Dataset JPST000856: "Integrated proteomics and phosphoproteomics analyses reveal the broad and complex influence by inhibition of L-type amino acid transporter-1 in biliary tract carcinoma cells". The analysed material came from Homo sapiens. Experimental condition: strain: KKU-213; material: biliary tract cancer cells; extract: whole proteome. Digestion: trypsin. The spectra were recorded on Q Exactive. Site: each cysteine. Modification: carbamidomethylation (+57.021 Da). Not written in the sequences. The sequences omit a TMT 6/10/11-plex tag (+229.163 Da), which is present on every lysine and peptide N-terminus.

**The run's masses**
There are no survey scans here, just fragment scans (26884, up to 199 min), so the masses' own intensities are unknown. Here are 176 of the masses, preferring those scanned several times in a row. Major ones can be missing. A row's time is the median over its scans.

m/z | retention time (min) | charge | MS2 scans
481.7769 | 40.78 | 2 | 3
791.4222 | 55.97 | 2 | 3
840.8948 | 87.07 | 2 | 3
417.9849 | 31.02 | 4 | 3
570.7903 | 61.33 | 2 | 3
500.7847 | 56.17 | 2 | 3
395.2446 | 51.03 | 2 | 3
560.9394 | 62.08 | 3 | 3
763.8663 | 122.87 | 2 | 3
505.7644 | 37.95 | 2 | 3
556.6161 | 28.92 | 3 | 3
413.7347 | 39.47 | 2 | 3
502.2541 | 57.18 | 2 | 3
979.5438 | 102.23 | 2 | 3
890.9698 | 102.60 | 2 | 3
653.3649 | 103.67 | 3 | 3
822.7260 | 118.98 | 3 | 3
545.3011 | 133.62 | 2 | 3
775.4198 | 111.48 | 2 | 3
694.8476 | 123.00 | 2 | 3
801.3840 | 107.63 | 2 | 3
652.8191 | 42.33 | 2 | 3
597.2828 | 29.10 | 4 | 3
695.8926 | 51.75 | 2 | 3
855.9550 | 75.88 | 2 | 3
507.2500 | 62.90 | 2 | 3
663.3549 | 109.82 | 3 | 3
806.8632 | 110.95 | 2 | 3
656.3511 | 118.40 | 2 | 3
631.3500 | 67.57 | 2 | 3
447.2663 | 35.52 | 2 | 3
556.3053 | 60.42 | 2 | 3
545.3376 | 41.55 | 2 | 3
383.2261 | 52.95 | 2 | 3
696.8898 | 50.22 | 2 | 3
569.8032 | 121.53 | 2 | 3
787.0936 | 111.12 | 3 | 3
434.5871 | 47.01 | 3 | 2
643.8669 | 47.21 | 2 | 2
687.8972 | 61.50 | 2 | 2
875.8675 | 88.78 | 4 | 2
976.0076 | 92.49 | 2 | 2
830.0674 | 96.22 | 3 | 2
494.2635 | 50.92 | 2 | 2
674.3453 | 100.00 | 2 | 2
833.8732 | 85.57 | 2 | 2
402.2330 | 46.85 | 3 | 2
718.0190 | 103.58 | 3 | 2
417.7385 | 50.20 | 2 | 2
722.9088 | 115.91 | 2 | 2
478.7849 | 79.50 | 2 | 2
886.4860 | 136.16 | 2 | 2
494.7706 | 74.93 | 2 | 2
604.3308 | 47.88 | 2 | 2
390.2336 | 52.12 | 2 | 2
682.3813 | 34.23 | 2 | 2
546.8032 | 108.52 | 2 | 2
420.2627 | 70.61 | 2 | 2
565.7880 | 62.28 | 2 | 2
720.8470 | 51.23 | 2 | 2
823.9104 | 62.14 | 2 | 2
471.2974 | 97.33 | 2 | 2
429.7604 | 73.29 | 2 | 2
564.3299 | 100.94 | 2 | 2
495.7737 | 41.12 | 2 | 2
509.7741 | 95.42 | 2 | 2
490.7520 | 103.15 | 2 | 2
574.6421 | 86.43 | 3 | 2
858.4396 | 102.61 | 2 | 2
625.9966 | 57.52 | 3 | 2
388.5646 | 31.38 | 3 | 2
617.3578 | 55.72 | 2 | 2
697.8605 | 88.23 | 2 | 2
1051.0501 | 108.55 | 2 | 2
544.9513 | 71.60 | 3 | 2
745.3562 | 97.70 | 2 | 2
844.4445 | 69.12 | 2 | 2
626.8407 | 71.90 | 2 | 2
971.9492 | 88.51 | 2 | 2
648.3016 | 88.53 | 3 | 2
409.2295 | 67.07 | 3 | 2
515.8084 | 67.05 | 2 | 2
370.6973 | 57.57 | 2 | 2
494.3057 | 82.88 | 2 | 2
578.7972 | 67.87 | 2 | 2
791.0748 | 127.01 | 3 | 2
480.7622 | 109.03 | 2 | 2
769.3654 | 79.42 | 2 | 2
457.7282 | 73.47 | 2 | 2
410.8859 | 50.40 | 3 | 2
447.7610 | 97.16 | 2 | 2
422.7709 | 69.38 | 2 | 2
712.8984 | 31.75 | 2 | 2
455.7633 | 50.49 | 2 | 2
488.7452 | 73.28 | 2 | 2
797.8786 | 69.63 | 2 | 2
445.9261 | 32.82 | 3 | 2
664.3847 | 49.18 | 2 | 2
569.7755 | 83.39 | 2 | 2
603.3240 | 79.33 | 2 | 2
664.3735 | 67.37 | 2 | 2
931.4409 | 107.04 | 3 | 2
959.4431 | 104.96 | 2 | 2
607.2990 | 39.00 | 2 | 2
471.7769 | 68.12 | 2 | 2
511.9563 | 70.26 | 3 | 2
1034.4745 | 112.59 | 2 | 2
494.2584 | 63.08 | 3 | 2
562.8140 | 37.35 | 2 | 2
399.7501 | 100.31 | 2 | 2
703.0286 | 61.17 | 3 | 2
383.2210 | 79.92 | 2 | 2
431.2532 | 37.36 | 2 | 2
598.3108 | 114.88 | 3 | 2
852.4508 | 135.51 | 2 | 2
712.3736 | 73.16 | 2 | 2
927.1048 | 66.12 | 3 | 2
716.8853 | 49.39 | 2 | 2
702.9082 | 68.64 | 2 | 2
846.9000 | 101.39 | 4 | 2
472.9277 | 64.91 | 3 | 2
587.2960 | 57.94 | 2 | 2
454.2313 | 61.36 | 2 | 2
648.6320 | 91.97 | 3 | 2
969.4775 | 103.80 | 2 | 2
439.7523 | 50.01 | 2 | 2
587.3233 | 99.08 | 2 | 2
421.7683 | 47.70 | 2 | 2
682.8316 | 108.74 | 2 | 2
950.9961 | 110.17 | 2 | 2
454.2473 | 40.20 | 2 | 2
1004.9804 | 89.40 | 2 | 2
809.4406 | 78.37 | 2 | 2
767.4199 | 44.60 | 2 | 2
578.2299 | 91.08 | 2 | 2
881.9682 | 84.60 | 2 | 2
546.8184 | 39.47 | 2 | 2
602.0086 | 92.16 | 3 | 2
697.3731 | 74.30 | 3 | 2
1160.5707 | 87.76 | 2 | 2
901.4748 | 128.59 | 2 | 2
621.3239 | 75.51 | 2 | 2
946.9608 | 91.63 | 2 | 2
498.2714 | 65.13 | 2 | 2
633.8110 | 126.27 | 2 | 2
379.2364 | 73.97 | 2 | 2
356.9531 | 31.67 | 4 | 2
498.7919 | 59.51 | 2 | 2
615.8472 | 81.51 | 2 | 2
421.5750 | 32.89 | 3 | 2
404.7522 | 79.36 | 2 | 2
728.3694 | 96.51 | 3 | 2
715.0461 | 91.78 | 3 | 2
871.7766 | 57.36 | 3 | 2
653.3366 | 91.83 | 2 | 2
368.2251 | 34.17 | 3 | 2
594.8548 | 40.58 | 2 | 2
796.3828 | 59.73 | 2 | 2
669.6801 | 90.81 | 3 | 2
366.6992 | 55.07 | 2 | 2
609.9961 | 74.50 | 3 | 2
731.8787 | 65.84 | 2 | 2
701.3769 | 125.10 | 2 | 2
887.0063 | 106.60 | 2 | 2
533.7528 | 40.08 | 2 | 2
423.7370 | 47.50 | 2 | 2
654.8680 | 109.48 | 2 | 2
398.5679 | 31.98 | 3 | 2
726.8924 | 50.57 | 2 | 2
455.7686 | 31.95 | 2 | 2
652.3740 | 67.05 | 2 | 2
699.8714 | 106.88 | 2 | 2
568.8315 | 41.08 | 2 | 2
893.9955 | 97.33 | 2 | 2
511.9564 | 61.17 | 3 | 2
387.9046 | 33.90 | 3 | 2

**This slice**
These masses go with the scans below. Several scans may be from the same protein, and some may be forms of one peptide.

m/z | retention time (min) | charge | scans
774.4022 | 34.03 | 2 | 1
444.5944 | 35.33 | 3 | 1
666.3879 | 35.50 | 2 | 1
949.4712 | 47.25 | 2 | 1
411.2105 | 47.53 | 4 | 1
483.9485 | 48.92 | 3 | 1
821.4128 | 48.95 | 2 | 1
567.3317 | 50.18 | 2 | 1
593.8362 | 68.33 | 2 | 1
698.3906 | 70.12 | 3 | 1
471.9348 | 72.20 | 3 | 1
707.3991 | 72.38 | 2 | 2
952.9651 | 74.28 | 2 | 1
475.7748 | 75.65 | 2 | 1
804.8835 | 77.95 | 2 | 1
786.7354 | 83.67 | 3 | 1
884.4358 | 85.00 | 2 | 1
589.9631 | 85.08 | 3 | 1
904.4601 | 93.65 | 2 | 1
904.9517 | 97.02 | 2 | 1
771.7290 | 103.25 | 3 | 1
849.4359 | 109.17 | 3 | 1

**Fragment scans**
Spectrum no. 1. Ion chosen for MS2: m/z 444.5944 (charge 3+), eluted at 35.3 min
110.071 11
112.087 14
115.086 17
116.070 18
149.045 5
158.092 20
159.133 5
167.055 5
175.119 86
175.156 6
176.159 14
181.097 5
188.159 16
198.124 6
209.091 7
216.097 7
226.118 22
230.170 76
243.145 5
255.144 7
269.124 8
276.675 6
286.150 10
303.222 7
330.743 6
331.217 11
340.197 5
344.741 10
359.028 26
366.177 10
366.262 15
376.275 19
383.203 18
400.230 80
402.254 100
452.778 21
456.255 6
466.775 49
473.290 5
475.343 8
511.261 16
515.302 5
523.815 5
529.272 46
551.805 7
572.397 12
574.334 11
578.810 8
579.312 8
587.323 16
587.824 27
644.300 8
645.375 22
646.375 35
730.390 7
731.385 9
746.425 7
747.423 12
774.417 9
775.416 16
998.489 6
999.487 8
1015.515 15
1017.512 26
Best candidate: TKDEPQR 0.99
Protein: CD9 antigen (CD9, P21926)
What each peak is:
- b3^2, 402.254
- y1, 175.119
- y3, 400.230
- cleaved tag, 230.170
- b4^2, 466.775
- y4, 529.272
- int. PQ, 226.118
- y1-NH3, 158.092
- y3-NH3, 383.203
- y4-H2O, 511.261
- immonium R-NH3, 112.087
- b1, 331.217
- b2^2, 344.741
- y2-NH3, 286.150
- y5, 644.300
- a1, 303.222
- int. PQ-CO, 198.124
- b5^2, 515.302
- int. KD, 473.290

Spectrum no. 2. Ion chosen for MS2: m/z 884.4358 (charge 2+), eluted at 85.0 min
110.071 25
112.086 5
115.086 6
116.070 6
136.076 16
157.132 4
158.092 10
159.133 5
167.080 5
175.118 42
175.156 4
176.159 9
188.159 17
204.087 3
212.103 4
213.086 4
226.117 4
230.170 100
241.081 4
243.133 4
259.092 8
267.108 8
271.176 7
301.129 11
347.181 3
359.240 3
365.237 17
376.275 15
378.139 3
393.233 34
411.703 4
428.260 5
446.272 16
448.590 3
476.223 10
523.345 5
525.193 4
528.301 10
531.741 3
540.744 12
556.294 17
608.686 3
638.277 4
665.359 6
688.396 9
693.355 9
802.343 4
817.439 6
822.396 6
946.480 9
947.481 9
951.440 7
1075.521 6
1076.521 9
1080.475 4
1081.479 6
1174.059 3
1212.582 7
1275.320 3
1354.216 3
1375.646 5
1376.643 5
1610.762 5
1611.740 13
Best candidate: YYHEEELESALR 0.90
Protein: Carboxypeptidase D (CPD, O75976)
What each peak is:
- cleaved tag, 230.170
- y1, 175.118
- b1, 393.233
- immonium H, 110.071
- a1, 365.237
- b2, 556.294
- immonium Y, 136.076
- y4, 446.272
- b6^2, 540.744
- int. YH, 301.129
- y1-NH3, 158.092
- a2, 528.301
- y6, 688.396
- y8 M+1, 947.481
- b3, 693.355
- y8, 946.480
- int. HE, 267.108
- int. EE, 259.092
- b5, 951.440
- y10, 1212.582
- y2-NH3, 271.176
- a3, 665.359
- y9, 1075.521
- b4, 822.396
- y7, 817.439
- immonium R-NH3, 112.086
- y11 M+1, 1376.643
- y4-H2O, 428.260
- y11, 1375.646
- b6, 1080.475
- int. EL, 243.133
- int. EE-H2O, 241.081
- int. HEEE, 525.193
- y3, 359.240
- b6-H2O^2, 531.741

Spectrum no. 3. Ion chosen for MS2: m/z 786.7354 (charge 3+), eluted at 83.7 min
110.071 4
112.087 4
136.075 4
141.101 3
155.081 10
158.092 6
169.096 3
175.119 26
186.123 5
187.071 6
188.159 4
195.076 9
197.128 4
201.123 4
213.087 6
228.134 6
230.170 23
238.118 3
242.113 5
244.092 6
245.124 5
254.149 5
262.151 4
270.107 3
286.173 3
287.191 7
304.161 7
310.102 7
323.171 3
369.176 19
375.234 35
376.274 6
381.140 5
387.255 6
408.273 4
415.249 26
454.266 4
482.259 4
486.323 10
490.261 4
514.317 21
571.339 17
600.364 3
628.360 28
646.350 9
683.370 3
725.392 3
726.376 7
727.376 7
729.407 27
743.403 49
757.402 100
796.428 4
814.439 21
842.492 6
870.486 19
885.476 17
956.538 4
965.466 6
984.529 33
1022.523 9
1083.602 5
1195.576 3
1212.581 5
Best candidate: none found

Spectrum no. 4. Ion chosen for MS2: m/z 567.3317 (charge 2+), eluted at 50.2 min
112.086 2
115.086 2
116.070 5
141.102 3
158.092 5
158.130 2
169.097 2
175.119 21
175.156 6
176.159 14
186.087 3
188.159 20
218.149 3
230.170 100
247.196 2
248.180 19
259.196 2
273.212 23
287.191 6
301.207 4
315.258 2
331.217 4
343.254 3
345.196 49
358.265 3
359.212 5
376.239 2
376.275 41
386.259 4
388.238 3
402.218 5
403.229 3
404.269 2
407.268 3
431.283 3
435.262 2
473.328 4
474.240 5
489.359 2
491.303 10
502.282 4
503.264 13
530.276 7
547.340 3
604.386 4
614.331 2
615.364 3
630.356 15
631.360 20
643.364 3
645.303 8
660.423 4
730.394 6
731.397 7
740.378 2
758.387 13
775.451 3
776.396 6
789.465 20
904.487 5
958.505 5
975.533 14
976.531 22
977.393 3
Best candidate: DGGADLK 0.90
Protein: Zinc finger translocation-associated protein (ZFTA, C9JLR9)
What each peak is:
- cleaved tag, 230.170
- b1, 345.196
- y1, 376.275
- y6, 789.465
- b6, 758.387
- b5, 645.303
- b4, 530.276
- a6, 730.394
- b2, 402.218
- a4, 502.282
- y3, 604.386
- int. GGA, 186.087
- y1-H2O, 358.265
- y2, 489.359
- b6-H2O, 740.378

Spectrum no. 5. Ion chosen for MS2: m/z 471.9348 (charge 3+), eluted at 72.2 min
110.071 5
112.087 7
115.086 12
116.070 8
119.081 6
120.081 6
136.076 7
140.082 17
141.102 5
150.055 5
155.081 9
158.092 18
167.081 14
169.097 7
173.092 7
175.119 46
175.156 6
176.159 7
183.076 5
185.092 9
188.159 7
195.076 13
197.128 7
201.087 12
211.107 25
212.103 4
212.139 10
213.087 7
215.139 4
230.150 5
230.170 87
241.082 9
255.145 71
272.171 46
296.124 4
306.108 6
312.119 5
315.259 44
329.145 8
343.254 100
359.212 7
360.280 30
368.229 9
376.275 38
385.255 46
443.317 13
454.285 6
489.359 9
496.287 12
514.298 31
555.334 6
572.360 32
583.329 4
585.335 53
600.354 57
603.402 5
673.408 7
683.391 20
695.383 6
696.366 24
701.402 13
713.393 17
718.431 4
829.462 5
Best candidate: IQETQAELPR 0.99
Protein: DNA replication licensing factor MCM6 (MCM6, Q14566)
What each peak is:
- b1, 343.254
- cleaved tag, 230.170
- y2-NH3, 255.145
- b3, 600.354
- y5, 585.335
- y3, 385.255
- y2, 272.171
- y1, 175.119
- a1, 315.259
- a3, 572.360
- y4, 514.298
- y6-NH3, 696.366
- b4-H2O, 683.391
- y1-NH3, 158.092
- y6, 713.393
- a2, 443.317
- b4, 701.402
- y4-H2O, 496.287
- int. AE, 201.087
- y3-NH3, 368.229
- int. QAE, 329.145
- a4, 673.408
- int. AE-CO, 173.092
- immonium R-NH3, 112.087
- b2-NH3, 454.285
- y6-H2O, 695.383
- b5, 829.462
- int. AE-H2O, 183.076
- b3-NH3, 583.329

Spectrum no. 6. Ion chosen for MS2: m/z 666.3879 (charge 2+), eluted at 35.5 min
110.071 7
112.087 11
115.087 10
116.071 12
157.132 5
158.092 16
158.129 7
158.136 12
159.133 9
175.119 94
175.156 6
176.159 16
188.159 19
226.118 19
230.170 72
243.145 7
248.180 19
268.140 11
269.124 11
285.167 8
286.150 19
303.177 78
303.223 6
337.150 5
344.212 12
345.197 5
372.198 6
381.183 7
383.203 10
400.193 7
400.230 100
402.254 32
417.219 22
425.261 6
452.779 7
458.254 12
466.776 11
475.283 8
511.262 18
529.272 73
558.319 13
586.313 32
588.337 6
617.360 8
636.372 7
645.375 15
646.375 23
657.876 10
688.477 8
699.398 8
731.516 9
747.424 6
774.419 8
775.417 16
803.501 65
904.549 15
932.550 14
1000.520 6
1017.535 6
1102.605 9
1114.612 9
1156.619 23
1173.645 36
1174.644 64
Same neutral mass as scan 1, at another charge and at about the same time. Shared peaks include that scan's b4^2, y1, y3 and y4.
Best candidate: TKDEPQR 0.99
Protein: CD9 antigen (CD9, P21926)
What each peak is:
- y3, 400.230
- y1, 175.119
- y2, 303.177
- y4, 529.272
- cleaved tag, 230.170
- b3, 803.501
- y2-NH3, 286.150
- int. PQ, 226.118
- y4-H2O, 511.262
- y1-NH3, 158.092
- a4, 904.549
- b4, 932.550
- immonium R-NH3, 112.087
- b4^2, 466.776
- y3-NH3, 383.203
- parent-NH3^2, 657.876
- y2-H2O, 285.167
- b2, 688.477
- a1, 303.223

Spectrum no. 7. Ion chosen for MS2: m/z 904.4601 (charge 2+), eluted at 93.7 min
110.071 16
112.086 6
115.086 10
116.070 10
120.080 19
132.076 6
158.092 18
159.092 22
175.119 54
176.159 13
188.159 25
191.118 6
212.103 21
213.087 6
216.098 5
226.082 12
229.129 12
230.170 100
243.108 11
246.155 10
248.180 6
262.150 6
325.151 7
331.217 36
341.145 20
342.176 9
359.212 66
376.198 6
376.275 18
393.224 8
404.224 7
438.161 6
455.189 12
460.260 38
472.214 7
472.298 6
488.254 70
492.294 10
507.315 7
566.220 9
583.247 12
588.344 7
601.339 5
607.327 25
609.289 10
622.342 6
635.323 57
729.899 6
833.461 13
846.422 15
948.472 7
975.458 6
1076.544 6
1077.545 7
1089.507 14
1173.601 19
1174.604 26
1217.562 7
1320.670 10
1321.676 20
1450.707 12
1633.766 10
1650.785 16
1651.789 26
Best candidate: EEFPNENQVVFAR 0.99
Protein: Endoplasmic reticulum resident protein 44 (ERP44, Q9BS26)
What each peak is:
- cleaved tag, 230.170
- b2, 488.254
- b1, 359.212
- b3, 635.323
- y1, 175.119
- a2, 460.260
- a1, 331.217
- y10 M+1, 1174.604
- a3, 607.327
- int. PN, 212.103
- int. PNE, 341.145
- immonium F, 120.080
- y10, 1173.601
- y1-NH3, 158.092
- b5, 846.422
- b7, 1089.507
- y7, 833.461
- int. PNEN, 455.189
- y2-NH3, 229.129
- int. PNENQ, 583.247
- int. NQ, 243.108
- y4, 492.294
- y11, 1320.670
- y2, 246.155
- int. NQV, 342.176
- y3, 393.224
- b8, 1217.562
- y9 M+1, 1077.545
- b6, 975.458
- y3-NH3, 376.198
- immonium R-NH3, 112.086
- y9, 1076.544

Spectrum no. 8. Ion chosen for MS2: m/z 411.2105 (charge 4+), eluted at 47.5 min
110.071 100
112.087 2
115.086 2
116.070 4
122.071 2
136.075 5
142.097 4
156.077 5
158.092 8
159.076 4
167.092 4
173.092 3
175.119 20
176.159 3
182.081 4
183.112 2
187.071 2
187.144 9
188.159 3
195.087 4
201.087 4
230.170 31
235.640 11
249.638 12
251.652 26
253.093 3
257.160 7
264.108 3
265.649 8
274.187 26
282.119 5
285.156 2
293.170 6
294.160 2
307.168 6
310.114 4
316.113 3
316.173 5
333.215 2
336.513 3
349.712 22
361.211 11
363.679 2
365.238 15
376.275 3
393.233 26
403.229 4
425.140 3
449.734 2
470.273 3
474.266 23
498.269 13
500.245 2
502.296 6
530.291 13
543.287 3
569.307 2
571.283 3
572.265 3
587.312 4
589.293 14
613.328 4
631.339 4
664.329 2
Best candidate: YHTIN(+0.98)GHN(+0.98)AEVR 0.95
Protein: Heterogeneous nuclear ribonucleoproteins A2/B1 (HNRNPA2B1, P22626)
What each peak is:
- immonium H, 110.071
- cleaved tag, 230.170
- y2, 274.187
- b1, 393.233
- y4, 474.266
- y1, 175.119
- a1, 365.238
- y5, 589.293
- b2, 530.291
- y1-NH3, 158.092
- b2^2, 265.649
- y2-NH3, 257.160
- a2, 502.296
- b3-H2O^2, 307.168
- b3^2, 316.173
- immonium Y, 136.075
- int. N(+0.98)GH, 310.114
- y3, 403.229
- b3, 631.339
- int. GH-CO, 167.092
- int. N(+0.98)A-CO, 159.076
- int. GH, 195.087
- int. AE, 201.087
- b3-H2O, 613.328
- int. N(+0.98)GHN(+0.98), 425.140
- int. N(+0.98)AE, 316.113
- int. AE-CO, 173.092
- y5-H2O, 571.283
- y5-NH3, 572.265
- int. HN(+0.98), 253.093
- int. N(+0.98)A, 187.071
- y6^2, 363.679
- b6-H2O^2, 449.734
- immonium R-NH3, 112.087

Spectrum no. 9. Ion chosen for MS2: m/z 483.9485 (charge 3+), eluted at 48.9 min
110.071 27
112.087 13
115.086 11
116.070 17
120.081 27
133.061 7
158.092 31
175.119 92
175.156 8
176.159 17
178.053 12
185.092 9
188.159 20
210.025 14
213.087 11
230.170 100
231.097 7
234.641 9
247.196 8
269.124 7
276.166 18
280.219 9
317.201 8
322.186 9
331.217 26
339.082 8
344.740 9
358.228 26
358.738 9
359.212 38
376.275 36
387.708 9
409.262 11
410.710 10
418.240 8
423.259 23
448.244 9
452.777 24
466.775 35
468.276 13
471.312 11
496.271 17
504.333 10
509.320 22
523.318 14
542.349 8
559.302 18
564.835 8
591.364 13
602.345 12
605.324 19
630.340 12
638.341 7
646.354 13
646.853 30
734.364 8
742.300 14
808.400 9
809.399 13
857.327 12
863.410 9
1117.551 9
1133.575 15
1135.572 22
Best candidate: KEESLTER 0.99
Protein: Probable ATP-dependent RNA helicase DDX52 (DDX52, Q9Y2R4)
What each peak is:
- cleaved tag, 230.170
- y1, 175.119
- b4^2, 466.775
- y1-NH3, 158.092
- b3^2, 423.259
- y5, 605.324
- b5^2, 523.318
- immonium R-NH3, 112.087
- y7, 863.410
- b2^2, 358.738
- y6, 734.364
- b6-H2O^2, 564.835

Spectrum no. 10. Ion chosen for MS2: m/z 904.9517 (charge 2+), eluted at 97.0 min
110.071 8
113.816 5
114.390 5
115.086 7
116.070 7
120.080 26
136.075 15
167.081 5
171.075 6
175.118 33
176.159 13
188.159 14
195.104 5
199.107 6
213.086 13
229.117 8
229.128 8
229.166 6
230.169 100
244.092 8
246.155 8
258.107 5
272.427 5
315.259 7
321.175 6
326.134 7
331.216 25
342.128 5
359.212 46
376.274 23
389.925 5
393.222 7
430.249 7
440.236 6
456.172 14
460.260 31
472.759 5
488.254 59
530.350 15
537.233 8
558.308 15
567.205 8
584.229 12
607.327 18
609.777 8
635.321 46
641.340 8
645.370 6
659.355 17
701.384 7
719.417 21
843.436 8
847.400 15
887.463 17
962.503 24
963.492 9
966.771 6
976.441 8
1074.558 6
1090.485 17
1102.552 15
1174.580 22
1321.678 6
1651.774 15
Relative to scan 7, this peptide measures about 0.98 Da heavier. The peaks in common include scan 7's b1, b2, b3, y1, y2 and y3. Shifted by that mass: scan 7's b5 to 847.400, b6 to 976.441, b7 to 1090.485, y10 to 1174.580.
Best candidate: EEFPN(+0.98)ENQVVFAR 0.99
Protein: Endoplasmic reticulum resident protein 44 (ERP44, Q9BS26)
What each peak is:
- cleaved tag, 230.169
- b2, 488.254
- b3, 635.321
- b1, 359.212
- y1, 175.118
- a2, 460.260
- immonium F, 120.080
- a1, 331.216
- y8, 962.503
- y10, 1174.580
- y6, 719.417
- a3, 607.327
- b7, 1090.485
- b5, 847.400
- int. PN(+0.98)EN, 456.172
- int. PN(+0.98), 213.086
- int. PN(+0.98)ENQ, 584.229
- y2-NH3, 229.128
- int. EN, 244.092
- b6, 976.441
- y2, 246.155
- y3, 393.222
- int. PN(+0.98)E, 342.128

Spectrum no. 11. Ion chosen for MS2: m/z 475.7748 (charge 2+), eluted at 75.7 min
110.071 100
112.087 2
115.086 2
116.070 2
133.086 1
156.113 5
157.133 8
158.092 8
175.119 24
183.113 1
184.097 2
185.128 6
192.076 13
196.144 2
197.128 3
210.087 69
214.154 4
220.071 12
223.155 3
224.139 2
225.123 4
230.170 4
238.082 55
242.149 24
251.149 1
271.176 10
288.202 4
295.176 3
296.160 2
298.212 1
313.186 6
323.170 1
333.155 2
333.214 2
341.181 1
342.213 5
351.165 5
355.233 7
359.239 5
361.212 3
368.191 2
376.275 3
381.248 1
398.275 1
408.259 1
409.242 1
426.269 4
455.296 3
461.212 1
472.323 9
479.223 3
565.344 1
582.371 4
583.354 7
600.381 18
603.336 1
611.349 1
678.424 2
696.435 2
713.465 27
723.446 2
Best candidate: unassigned

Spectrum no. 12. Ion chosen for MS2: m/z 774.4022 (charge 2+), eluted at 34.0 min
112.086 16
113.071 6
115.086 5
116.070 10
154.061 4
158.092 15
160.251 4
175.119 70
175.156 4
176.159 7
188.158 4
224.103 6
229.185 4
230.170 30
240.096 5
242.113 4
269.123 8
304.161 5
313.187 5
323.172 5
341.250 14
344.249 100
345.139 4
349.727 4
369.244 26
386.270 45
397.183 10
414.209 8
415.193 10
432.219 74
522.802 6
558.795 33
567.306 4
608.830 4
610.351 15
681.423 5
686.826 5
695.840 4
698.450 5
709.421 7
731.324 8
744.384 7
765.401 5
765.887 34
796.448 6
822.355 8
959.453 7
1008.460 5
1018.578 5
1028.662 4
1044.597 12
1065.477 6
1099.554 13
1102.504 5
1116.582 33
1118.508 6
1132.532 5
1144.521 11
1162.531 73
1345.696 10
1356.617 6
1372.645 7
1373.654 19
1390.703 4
Best candidate: RPGSVSSTDQER 0.99
Protein: Probable E3 ubiquitin-protein ligase IRF2BPL (IRF2BPL, Q9H1B7)
What each peak is:
- y3, 432.219
- y11, 1162.531
- y1, 175.119
- b1, 386.270
- parent-NH3^2, 765.887
- b9, 1116.582
- b9^2, 558.795
- cleaved tag, 230.170
- immonium R-NH3, 112.086
- b4-NH3, 610.351
- y1-NH3, 158.092
- b9-NH3, 1099.554
- y11-H2O, 1144.521
- y3-NH3, 415.193
- y7, 822.355
- y3-H2O, 414.209
- b5-NH3, 709.421
- y10, 1065.477
- int. PGS-H2O, 224.103
- b6-NH3, 796.448
- parent-H2O^2, 765.401
- y2, 304.161
- y9, 1008.460
- int. PGS, 242.113
- int. TDQ, 345.139

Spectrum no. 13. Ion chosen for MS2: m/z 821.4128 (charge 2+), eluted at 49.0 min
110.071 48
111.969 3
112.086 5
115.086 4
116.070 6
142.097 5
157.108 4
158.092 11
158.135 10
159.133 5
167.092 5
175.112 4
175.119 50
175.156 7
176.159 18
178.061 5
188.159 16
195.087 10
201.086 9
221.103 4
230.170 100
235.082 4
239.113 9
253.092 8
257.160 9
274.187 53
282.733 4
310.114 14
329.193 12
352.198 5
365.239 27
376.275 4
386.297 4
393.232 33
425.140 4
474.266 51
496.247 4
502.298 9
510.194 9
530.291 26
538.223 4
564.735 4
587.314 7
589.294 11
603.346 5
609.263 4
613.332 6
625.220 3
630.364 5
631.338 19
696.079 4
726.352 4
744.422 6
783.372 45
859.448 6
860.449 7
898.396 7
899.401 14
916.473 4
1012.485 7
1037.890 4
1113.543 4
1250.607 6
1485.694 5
The same neutral mass as scan 8, in a different charge state. Recurring here: scan 8's b1, b2, b3, y1, y2, y4 and y5.
Best candidate: YHTIN(+0.98)GHN(+0.98)AEVR 0.99
Protein: Heterogeneous nuclear ribonucleoproteins A2/B1 (HNRNPA2B1, P22626)
What each peak is:
- cleaved tag, 230.170
- y2, 274.187
- y4, 474.266
- y1, 175.119
- immonium H, 110.071
- y7, 783.372
- b1, 393.232
- a1, 365.239
- b2, 530.291
- b3, 631.338
- int. N(+0.98)GH, 310.114
- y5, 589.294
- y1-NH3, 158.092
- int. GH, 195.087
- int. HT, 239.113
- y2-NH3, 257.160
- int. AE, 201.086
- a2, 502.298
- int. HN(+0.98), 253.092
- y8, 898.396
- b5, 859.448
- b4, 744.422
- b3-H2O, 613.332
- int. GH-CO, 167.092
- int. HTI, 352.198
- a3, 603.346
- immonium R-NH3, 112.086
- y1-H2O, 157.108
- int. N(+0.98)GHN(+0.98), 425.140
- int. HT-H2O, 221.103
- b6, 916.473
- y6, 726.352

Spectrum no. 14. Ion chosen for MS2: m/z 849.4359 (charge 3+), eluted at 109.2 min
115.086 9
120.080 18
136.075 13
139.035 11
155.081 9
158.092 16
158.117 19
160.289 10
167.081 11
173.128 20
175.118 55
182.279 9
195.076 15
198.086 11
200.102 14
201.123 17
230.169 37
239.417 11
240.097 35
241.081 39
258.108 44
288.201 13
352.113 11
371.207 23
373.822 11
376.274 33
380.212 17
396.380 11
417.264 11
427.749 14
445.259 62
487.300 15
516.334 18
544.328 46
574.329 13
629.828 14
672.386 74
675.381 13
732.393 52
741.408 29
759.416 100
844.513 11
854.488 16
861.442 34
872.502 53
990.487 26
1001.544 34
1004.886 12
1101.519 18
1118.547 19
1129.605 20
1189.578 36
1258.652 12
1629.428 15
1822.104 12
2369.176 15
Best candidate: SQVQSLEQEVAQEEGTSQALR 0.99
Protein: Centrosomal protein of 85 kDa (CEP85, Q6P2H3)
What each peak is:
- b5, 759.416
- b4, 672.386
- b2, 445.259
- y1, 175.118
- b6, 872.502
- y7, 732.393
- b3, 544.328
- int. EQ, 258.108
- cleaved tag, 230.169
- y11, 1189.578
- int. EQ-H2O, 240.097
- b7, 1001.544
- y8, 861.442
- b5-H2O, 741.408
- y9, 990.487
- int. SL-CO, 173.128
- b8, 1129.605
- y10, 1118.547
- y10-NH3, 1101.519
- a3, 516.334
- int. SL, 201.123
- b6-H2O, 854.488
- y1-NH3, 158.092
- y4, 487.300
- int. AQ, 200.102
- y2, 288.201
- y5, 574.329
- y6, 675.381
- b9, 1258.652
- a2, 417.264

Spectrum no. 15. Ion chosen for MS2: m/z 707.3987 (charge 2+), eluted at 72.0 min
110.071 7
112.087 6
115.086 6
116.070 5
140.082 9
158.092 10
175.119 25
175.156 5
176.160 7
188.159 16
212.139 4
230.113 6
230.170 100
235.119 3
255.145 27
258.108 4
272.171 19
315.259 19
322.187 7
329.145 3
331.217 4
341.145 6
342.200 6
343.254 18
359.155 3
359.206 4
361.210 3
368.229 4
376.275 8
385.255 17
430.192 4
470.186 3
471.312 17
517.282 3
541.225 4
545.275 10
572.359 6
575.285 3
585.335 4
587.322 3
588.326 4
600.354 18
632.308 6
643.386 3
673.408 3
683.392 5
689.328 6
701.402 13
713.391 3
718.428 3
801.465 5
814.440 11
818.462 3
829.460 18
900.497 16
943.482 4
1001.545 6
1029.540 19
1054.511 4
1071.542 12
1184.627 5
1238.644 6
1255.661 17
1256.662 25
The same neutral mass as scan 5, in a different charge state and at about the same time. Shared peaks include that scan's b3, b4, b5, y1, y2, y3, y5 and y6.
Best candidate: IQETQAELPR 0.99
Protein: DNA replication licensing factor MCM6 (MCM6, Q14566)
What each peak is:
- cleaved tag, 230.170
- y2-NH3, 255.145
- y1, 175.119
- b7, 1029.540
- y2, 272.171
- a1, 315.259
- b1, 343.254
- b3, 600.354
- b5, 829.460
- b2, 471.312
- y3, 385.255
- b6, 900.497
- b4, 701.402
- y9, 1071.542
- y7, 814.440
- y1-NH3, 158.092
- int. TQ, 230.113
- int. QET-H2O, 341.145
- a3, 572.359
- immonium R-NH3, 112.087
- a7, 1001.545
- a5, 801.465
- b4-H2O, 683.392
- int. QE, 258.108
- y8, 943.482
- y5, 585.335
- int. ETQA, 430.192
- y3-NH3, 368.229
- y9-NH3, 1054.511
- int. QET, 359.155
- y6, 713.391
- a4, 673.408
- int. QAE, 329.145

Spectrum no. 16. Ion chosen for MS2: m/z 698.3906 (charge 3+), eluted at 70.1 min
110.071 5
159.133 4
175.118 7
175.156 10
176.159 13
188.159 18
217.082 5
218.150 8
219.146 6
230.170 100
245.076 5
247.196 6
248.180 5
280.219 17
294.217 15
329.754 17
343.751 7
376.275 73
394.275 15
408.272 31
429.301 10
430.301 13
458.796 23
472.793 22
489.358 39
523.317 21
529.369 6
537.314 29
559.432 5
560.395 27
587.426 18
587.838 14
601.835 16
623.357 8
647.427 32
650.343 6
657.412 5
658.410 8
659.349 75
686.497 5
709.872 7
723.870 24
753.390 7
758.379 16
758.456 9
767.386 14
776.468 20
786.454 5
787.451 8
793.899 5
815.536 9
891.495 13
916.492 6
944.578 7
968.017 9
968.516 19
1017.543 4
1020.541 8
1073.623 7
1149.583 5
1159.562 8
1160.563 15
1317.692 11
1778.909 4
Best candidate: KVEEEEDESALK 0.99
Protein: DNA replication licensing factor MCM6 (MCM6, Q14566)
What each peak is:
- cleaved tag, 230.170
- b7^2, 659.349
- y1, 376.275
- y2, 489.358
- y4, 647.427
- b3^2, 408.272
- b5^2, 537.314
- y3, 560.395
- b8^2, 723.870
- b4^2, 472.793
- y5, 776.468
- b1, 587.426
- b6^2, 601.835
- b9-H2O^2, 758.379
- b1^2, 294.217
- b9^2, 767.386
- y6, 891.495
- b7, 1317.692
- y5-H2O, 758.456
- b3, 815.536
- y7, 1020.541
- b4, 944.578
- b5, 1073.623
- b2^2, 343.751
- b7-H2O^2, 650.343
- int. ED, 245.076
- b2, 686.497
- b10-H2O^2, 793.899
- a1, 559.432
- y8, 1149.583
- int. ES, 217.082

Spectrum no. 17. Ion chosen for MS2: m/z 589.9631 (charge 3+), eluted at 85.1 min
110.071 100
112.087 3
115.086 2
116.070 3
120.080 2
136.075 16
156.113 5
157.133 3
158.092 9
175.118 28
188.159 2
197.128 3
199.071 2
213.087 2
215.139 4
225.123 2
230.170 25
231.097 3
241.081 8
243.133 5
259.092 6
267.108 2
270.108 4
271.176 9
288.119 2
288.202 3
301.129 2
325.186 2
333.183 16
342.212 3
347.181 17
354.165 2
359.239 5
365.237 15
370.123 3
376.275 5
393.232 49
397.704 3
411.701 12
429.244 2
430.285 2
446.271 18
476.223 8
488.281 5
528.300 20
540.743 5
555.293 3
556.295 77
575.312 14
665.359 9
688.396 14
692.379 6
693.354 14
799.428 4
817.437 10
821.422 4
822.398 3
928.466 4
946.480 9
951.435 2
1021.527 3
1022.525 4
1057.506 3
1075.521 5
Same neutral mass as scan 2, at another charge and at about the same time. Shared peaks include scan 2's b6^2, y1, y3, y4, y6, y7, y8 and y9.
Best candidate: YYHEEELESALR 0.99
Protein: Carboxypeptidase D (CPD, O75976)
What each peak is:
- immonium H, 110.071
- b2, 556.295
- b1, 393.232
- y1, 175.118
- cleaved tag, 230.170
- a2, 528.300
- y4, 446.271
- b3^2, 347.181
- immonium Y, 136.075
- a1, 365.237
- b3, 693.354
- y6, 688.396
- y5, 575.312
- b4^2, 411.701
- y7, 817.437
- y8, 946.480
- a3, 665.359
- y1-NH3, 158.092
- y2-NH3, 271.176
- b5^2, 476.223
- int. EE-H2O, 241.081
- int. EE, 259.092
- y9, 1075.521
- int. EL, 243.133
- y3, 359.239
- b6^2, 540.743
- y7-H2O, 799.428
- int. EL-CO, 215.139
- y8-H2O, 928.466
- int. ESA-H2O, 270.108
- int. EE-CO, 231.097
- b4, 822.398
- immonium R-NH3, 112.087
- y2, 288.202
- y9-H2O, 1057.506
- y3-NH3, 342.212
- int. ESA, 288.119
- int. EL-H2O, 225.123
- int. HE, 267.108
- int. YH, 301.129
- b5, 951.435
- y4-NH3, 429.244

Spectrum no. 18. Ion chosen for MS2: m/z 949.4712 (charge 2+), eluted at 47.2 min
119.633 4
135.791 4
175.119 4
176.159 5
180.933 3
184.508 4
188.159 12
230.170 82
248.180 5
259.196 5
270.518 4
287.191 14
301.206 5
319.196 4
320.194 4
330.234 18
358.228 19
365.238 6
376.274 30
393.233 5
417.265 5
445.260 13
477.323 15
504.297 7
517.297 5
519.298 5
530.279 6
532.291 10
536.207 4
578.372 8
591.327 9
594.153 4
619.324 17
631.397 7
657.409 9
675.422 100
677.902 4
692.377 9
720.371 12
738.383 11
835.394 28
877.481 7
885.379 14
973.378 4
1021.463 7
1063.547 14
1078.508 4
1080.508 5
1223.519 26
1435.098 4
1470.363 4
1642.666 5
Best candidate: GASSSTN(+0.98)DASDPTTK 0.99
Protein: Carboxypeptidase D (CPD, O75976)
What each peak is:
- y4, 675.422
- cleaved tag, 230.170
- y1, 376.274
- b7, 835.394
- b11, 1223.519
- b2, 358.228
- a2, 330.234
- b5, 619.324
- y2, 477.323
- y8, 1063.547
- b1, 287.191
- b3, 445.260
- b6, 720.371
- b4, 532.291
- a6, 692.377
- a5, 591.327
- y4-H2O, 657.409
- y3, 578.372
- a4, 504.297
- y6, 877.481
- b9, 1021.463
- a3, 417.265
- a1, 259.196

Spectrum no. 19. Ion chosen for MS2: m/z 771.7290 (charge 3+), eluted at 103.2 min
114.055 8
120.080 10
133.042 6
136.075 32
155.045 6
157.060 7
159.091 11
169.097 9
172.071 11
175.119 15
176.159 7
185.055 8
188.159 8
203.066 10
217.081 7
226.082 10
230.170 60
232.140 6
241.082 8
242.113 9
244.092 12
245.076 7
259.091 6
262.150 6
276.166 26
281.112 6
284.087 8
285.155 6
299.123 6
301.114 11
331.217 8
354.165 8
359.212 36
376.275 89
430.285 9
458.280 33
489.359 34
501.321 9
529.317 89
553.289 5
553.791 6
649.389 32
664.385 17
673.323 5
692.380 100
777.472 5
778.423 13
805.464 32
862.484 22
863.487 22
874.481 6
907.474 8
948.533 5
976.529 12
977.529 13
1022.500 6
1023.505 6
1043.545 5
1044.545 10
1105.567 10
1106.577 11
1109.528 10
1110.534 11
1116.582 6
Best candidate: EVAYLGNEVSDEECLK 0.99
Protein: N-acylneuraminate cytidylyltransferase (CMAS, Q8NFW8)
What each peak is:
- b4, 692.380
- y1, 376.275
- b3, 529.317
- cleaved tag, 230.170
- b1, 359.212
- y2, 489.359
- b2, 458.280
- y3, 649.389
- immonium Y, 136.075
- b5, 805.464
- b6 M+1, 863.487
- b6, 862.484
- a4, 664.385
- y4, 778.423
- b7 M+1, 977.529
- int. NE, 244.092
- b7, 976.529
- int. GN, 172.071
- y7 M+1, 1110.534
- int. GNE, 301.114
- b8 M+1, 1106.577
- int. SD, 203.066
- int. NE-H2O, 226.082
- b8, 1105.567
- y7, 1109.528
- a2, 430.285
- a3, 501.321
- y5, 907.474
- int. SD-H2O, 185.055
- int. EE-H2O, 241.082
- a1, 331.217
- int. DE-CO, 217.081
- int. DE, 245.076
- immonium C(cam), 133.042
- y6 M+1, 1023.505
- y6, 1022.500
- int. EE, 259.091
- int. LGN, 285.155
- a7, 948.533
- a5, 777.472

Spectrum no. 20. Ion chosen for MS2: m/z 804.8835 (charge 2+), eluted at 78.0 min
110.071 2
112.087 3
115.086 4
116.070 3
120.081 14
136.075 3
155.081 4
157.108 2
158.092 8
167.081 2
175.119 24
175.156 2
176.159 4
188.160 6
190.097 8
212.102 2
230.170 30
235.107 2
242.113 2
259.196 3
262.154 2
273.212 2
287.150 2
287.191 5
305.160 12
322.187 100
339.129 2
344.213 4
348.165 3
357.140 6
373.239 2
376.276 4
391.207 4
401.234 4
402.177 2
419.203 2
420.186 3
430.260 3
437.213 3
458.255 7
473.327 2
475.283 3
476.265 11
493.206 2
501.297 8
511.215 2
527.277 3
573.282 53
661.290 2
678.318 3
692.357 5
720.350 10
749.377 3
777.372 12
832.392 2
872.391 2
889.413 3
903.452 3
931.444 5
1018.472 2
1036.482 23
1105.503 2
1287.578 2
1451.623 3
Best candidate: GGGGN(+0.98)FGPGPGSN(+0.98)FR 0.99
Protein: Heterogeneous nuclear ribonucleoproteins A2/B1 (HNRNPA2B1, P22626)
What each peak is:
- y2, 322.187
- b5, 573.282
- cleaved tag, 230.170
- y1, 175.119
- y10, 1036.482
- immonium F, 120.081
- b7, 777.372
- y2-NH3, 305.160
- b6, 720.350
- y1-NH3, 158.092
- b4, 458.255
- int. PGSN(+0.98), 357.140
- b1, 287.191
- b9, 931.444
- a6, 692.357
- b3, 401.234
- int. GP, 155.081
- b2, 344.213
- y3, 437.213
- y9, 889.413
- immonium R-NH3, 112.087
- a1, 259.196
- a4, 430.260
- a9, 903.452
- y3-NH3, 420.186
- y6, 678.318
- a7, 749.377
- int. PGPGSN(+0.98), 511.215
- y3-H2O, 419.203
- y10-H2O, 1018.472
- y8, 832.392
- int. PGS, 242.113
- y9-NH3, 872.391
- b13, 1287.578
- int. GPG, 212.102
- a3, 373.239
- y1-H2O, 157.108
- y6-NH3, 661.290

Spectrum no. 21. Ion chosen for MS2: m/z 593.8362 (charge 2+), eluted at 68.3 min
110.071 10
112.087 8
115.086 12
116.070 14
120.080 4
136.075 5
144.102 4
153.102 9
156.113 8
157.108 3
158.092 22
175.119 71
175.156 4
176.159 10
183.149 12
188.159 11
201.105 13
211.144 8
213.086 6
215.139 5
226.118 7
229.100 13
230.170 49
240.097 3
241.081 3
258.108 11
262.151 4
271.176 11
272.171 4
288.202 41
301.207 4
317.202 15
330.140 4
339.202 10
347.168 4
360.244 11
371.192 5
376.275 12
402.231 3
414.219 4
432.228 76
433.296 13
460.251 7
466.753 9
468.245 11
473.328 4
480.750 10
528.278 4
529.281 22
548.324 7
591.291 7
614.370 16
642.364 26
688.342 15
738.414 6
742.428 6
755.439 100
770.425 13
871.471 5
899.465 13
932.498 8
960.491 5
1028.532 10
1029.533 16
Best candidate: SDPIQEIR 0.99
Protein: Endoplasmic reticulum resident protein 44 (ERP44, Q9BS26)
What each peak is:
- y6, 755.439
- b2, 432.228
- y1, 175.119
- cleaved tag, 230.170
- y2, 288.202
- b4, 642.364
- b3, 529.281
- y1-NH3, 158.092
- a4, 614.370
- b1, 317.202
- b5, 770.425
- b6, 899.465
- int. PI-CO, 183.149
- y2-NH3, 271.176
- int. PIQE, 468.245
- int. QE, 258.108
- int. PIQ, 339.202
- int. PI, 211.144
- immonium R-NH3, 112.087
- y6-NH3, 738.414
- a5, 742.428
- int. DP, 213.086
- int. IQE, 371.192
- a6, 871.471
- b2-H2O, 414.219
- y4-NH3, 528.278
- y1-H2O, 157.108
- int. QE-H2O, 240.097
Apparently also in the isolation window: REGTGTEMPMIGDR, 3+, precursor 593.63. Ions: y3 347.168, y4 460.251, y5 591.291, y6 688.342, b7 960.491

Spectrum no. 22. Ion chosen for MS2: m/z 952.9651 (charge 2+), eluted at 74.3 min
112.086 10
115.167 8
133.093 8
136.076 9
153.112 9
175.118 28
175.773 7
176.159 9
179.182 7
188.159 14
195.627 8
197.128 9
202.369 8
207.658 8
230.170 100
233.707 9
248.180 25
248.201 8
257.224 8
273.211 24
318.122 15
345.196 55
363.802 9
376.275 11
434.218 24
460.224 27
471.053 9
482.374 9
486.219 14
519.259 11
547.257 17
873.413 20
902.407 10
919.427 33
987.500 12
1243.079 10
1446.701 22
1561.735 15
Best candidate: N(+0.98)DSPTQIPVSSDVCR 0.99
Protein: TBC1 domain family member 15 (TBC1D15, Q8TC07)
What each peak is:
- cleaved tag, 230.170
- b1, 345.196
- y8, 919.427
- y1, 175.118
- b2, 460.224
- y3, 434.218
- b6, 873.413
- b3, 547.257
- y2-NH3, 318.122
- int. PVSSD, 486.219
- a3, 519.259
- immonium R-NH3, 112.086
- y8-NH3, 902.407

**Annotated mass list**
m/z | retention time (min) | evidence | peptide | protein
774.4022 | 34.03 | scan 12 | RPGSVSSTDQER | IRF2BPL
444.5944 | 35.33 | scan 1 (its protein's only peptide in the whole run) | TKDEPQR | CD9 (rests on one peptide)
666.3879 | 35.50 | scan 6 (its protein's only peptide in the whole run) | TKDEPQR | CD9 (rests on one peptide)
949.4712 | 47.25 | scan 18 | GASSSTN(+0.98)DASDPTTK | CPD
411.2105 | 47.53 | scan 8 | YHTIN(+0.98)GHN(+0.98)AEVR | HNRNPA2B1
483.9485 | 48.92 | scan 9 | KEESLTER | DDX52
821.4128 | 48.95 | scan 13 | YHTIN(+0.98)GHN(+0.98)AEVR | HNRNPA2B1
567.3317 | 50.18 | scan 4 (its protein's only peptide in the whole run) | DGGADLK | ZFTA (rests on one peptide)
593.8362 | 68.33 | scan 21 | SDPIQEIR | ERP44
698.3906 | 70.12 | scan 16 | KVEEEEDESALK | MCM6
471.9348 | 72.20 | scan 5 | IQETQAELPR | MCM6
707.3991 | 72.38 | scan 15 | IQETQAELPR | MCM6
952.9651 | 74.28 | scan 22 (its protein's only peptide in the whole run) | N(+0.98)DSPTQIPVSSDVCR | TBC1D15 (rests on one peptide)
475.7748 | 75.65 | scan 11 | no label | -
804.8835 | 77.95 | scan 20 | GGGGN(+0.98)FGPGPGSN(+0.98)FR | HNRNPA2B1
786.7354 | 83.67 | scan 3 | no label | -
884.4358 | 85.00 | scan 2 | YYHEEELESALR | CPD
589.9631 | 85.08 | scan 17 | YYHEEELESALR | CPD
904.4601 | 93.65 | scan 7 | EEFPNENQVVFAR | ERP44
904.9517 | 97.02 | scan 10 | EEFPN(+0.98)ENQVVFAR | ERP44
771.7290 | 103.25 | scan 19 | EVAYLGNEVSDEECLK | CMAS
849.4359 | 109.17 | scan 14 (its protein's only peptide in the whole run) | SQVQSLEQEVAQEEGTSQALR | CEP85 (rests on one peptide)

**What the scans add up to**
- Scans 2, 17 and 18: 2 peptides of Carboxypeptidase D (CPD, O75976). These scans cover residues 58-69 and 886-900 of its 1380 residues.
- Scans 5, 15 and 16: 2 peptides of DNA replication licensing factor MCM6 (MCM6, Q14566). These scans cover residues 208-217 and 733-744 of its 821 residues.
- Scans 7, 10 and 21: 2 peptides of Endoplasmic reticulum resident protein 44 (ERP44, Q9BS26). These scans cover residues 77-89 and 141-148 of its 406 residues.
- Scans 8, 13 and 20: 2 peptides of Heterogeneous nuclear ribonucleoproteins A2/B1 (HNRNPA2B1, P22626). These scans cover residues 174-185 and 214-228 of its 353 residues.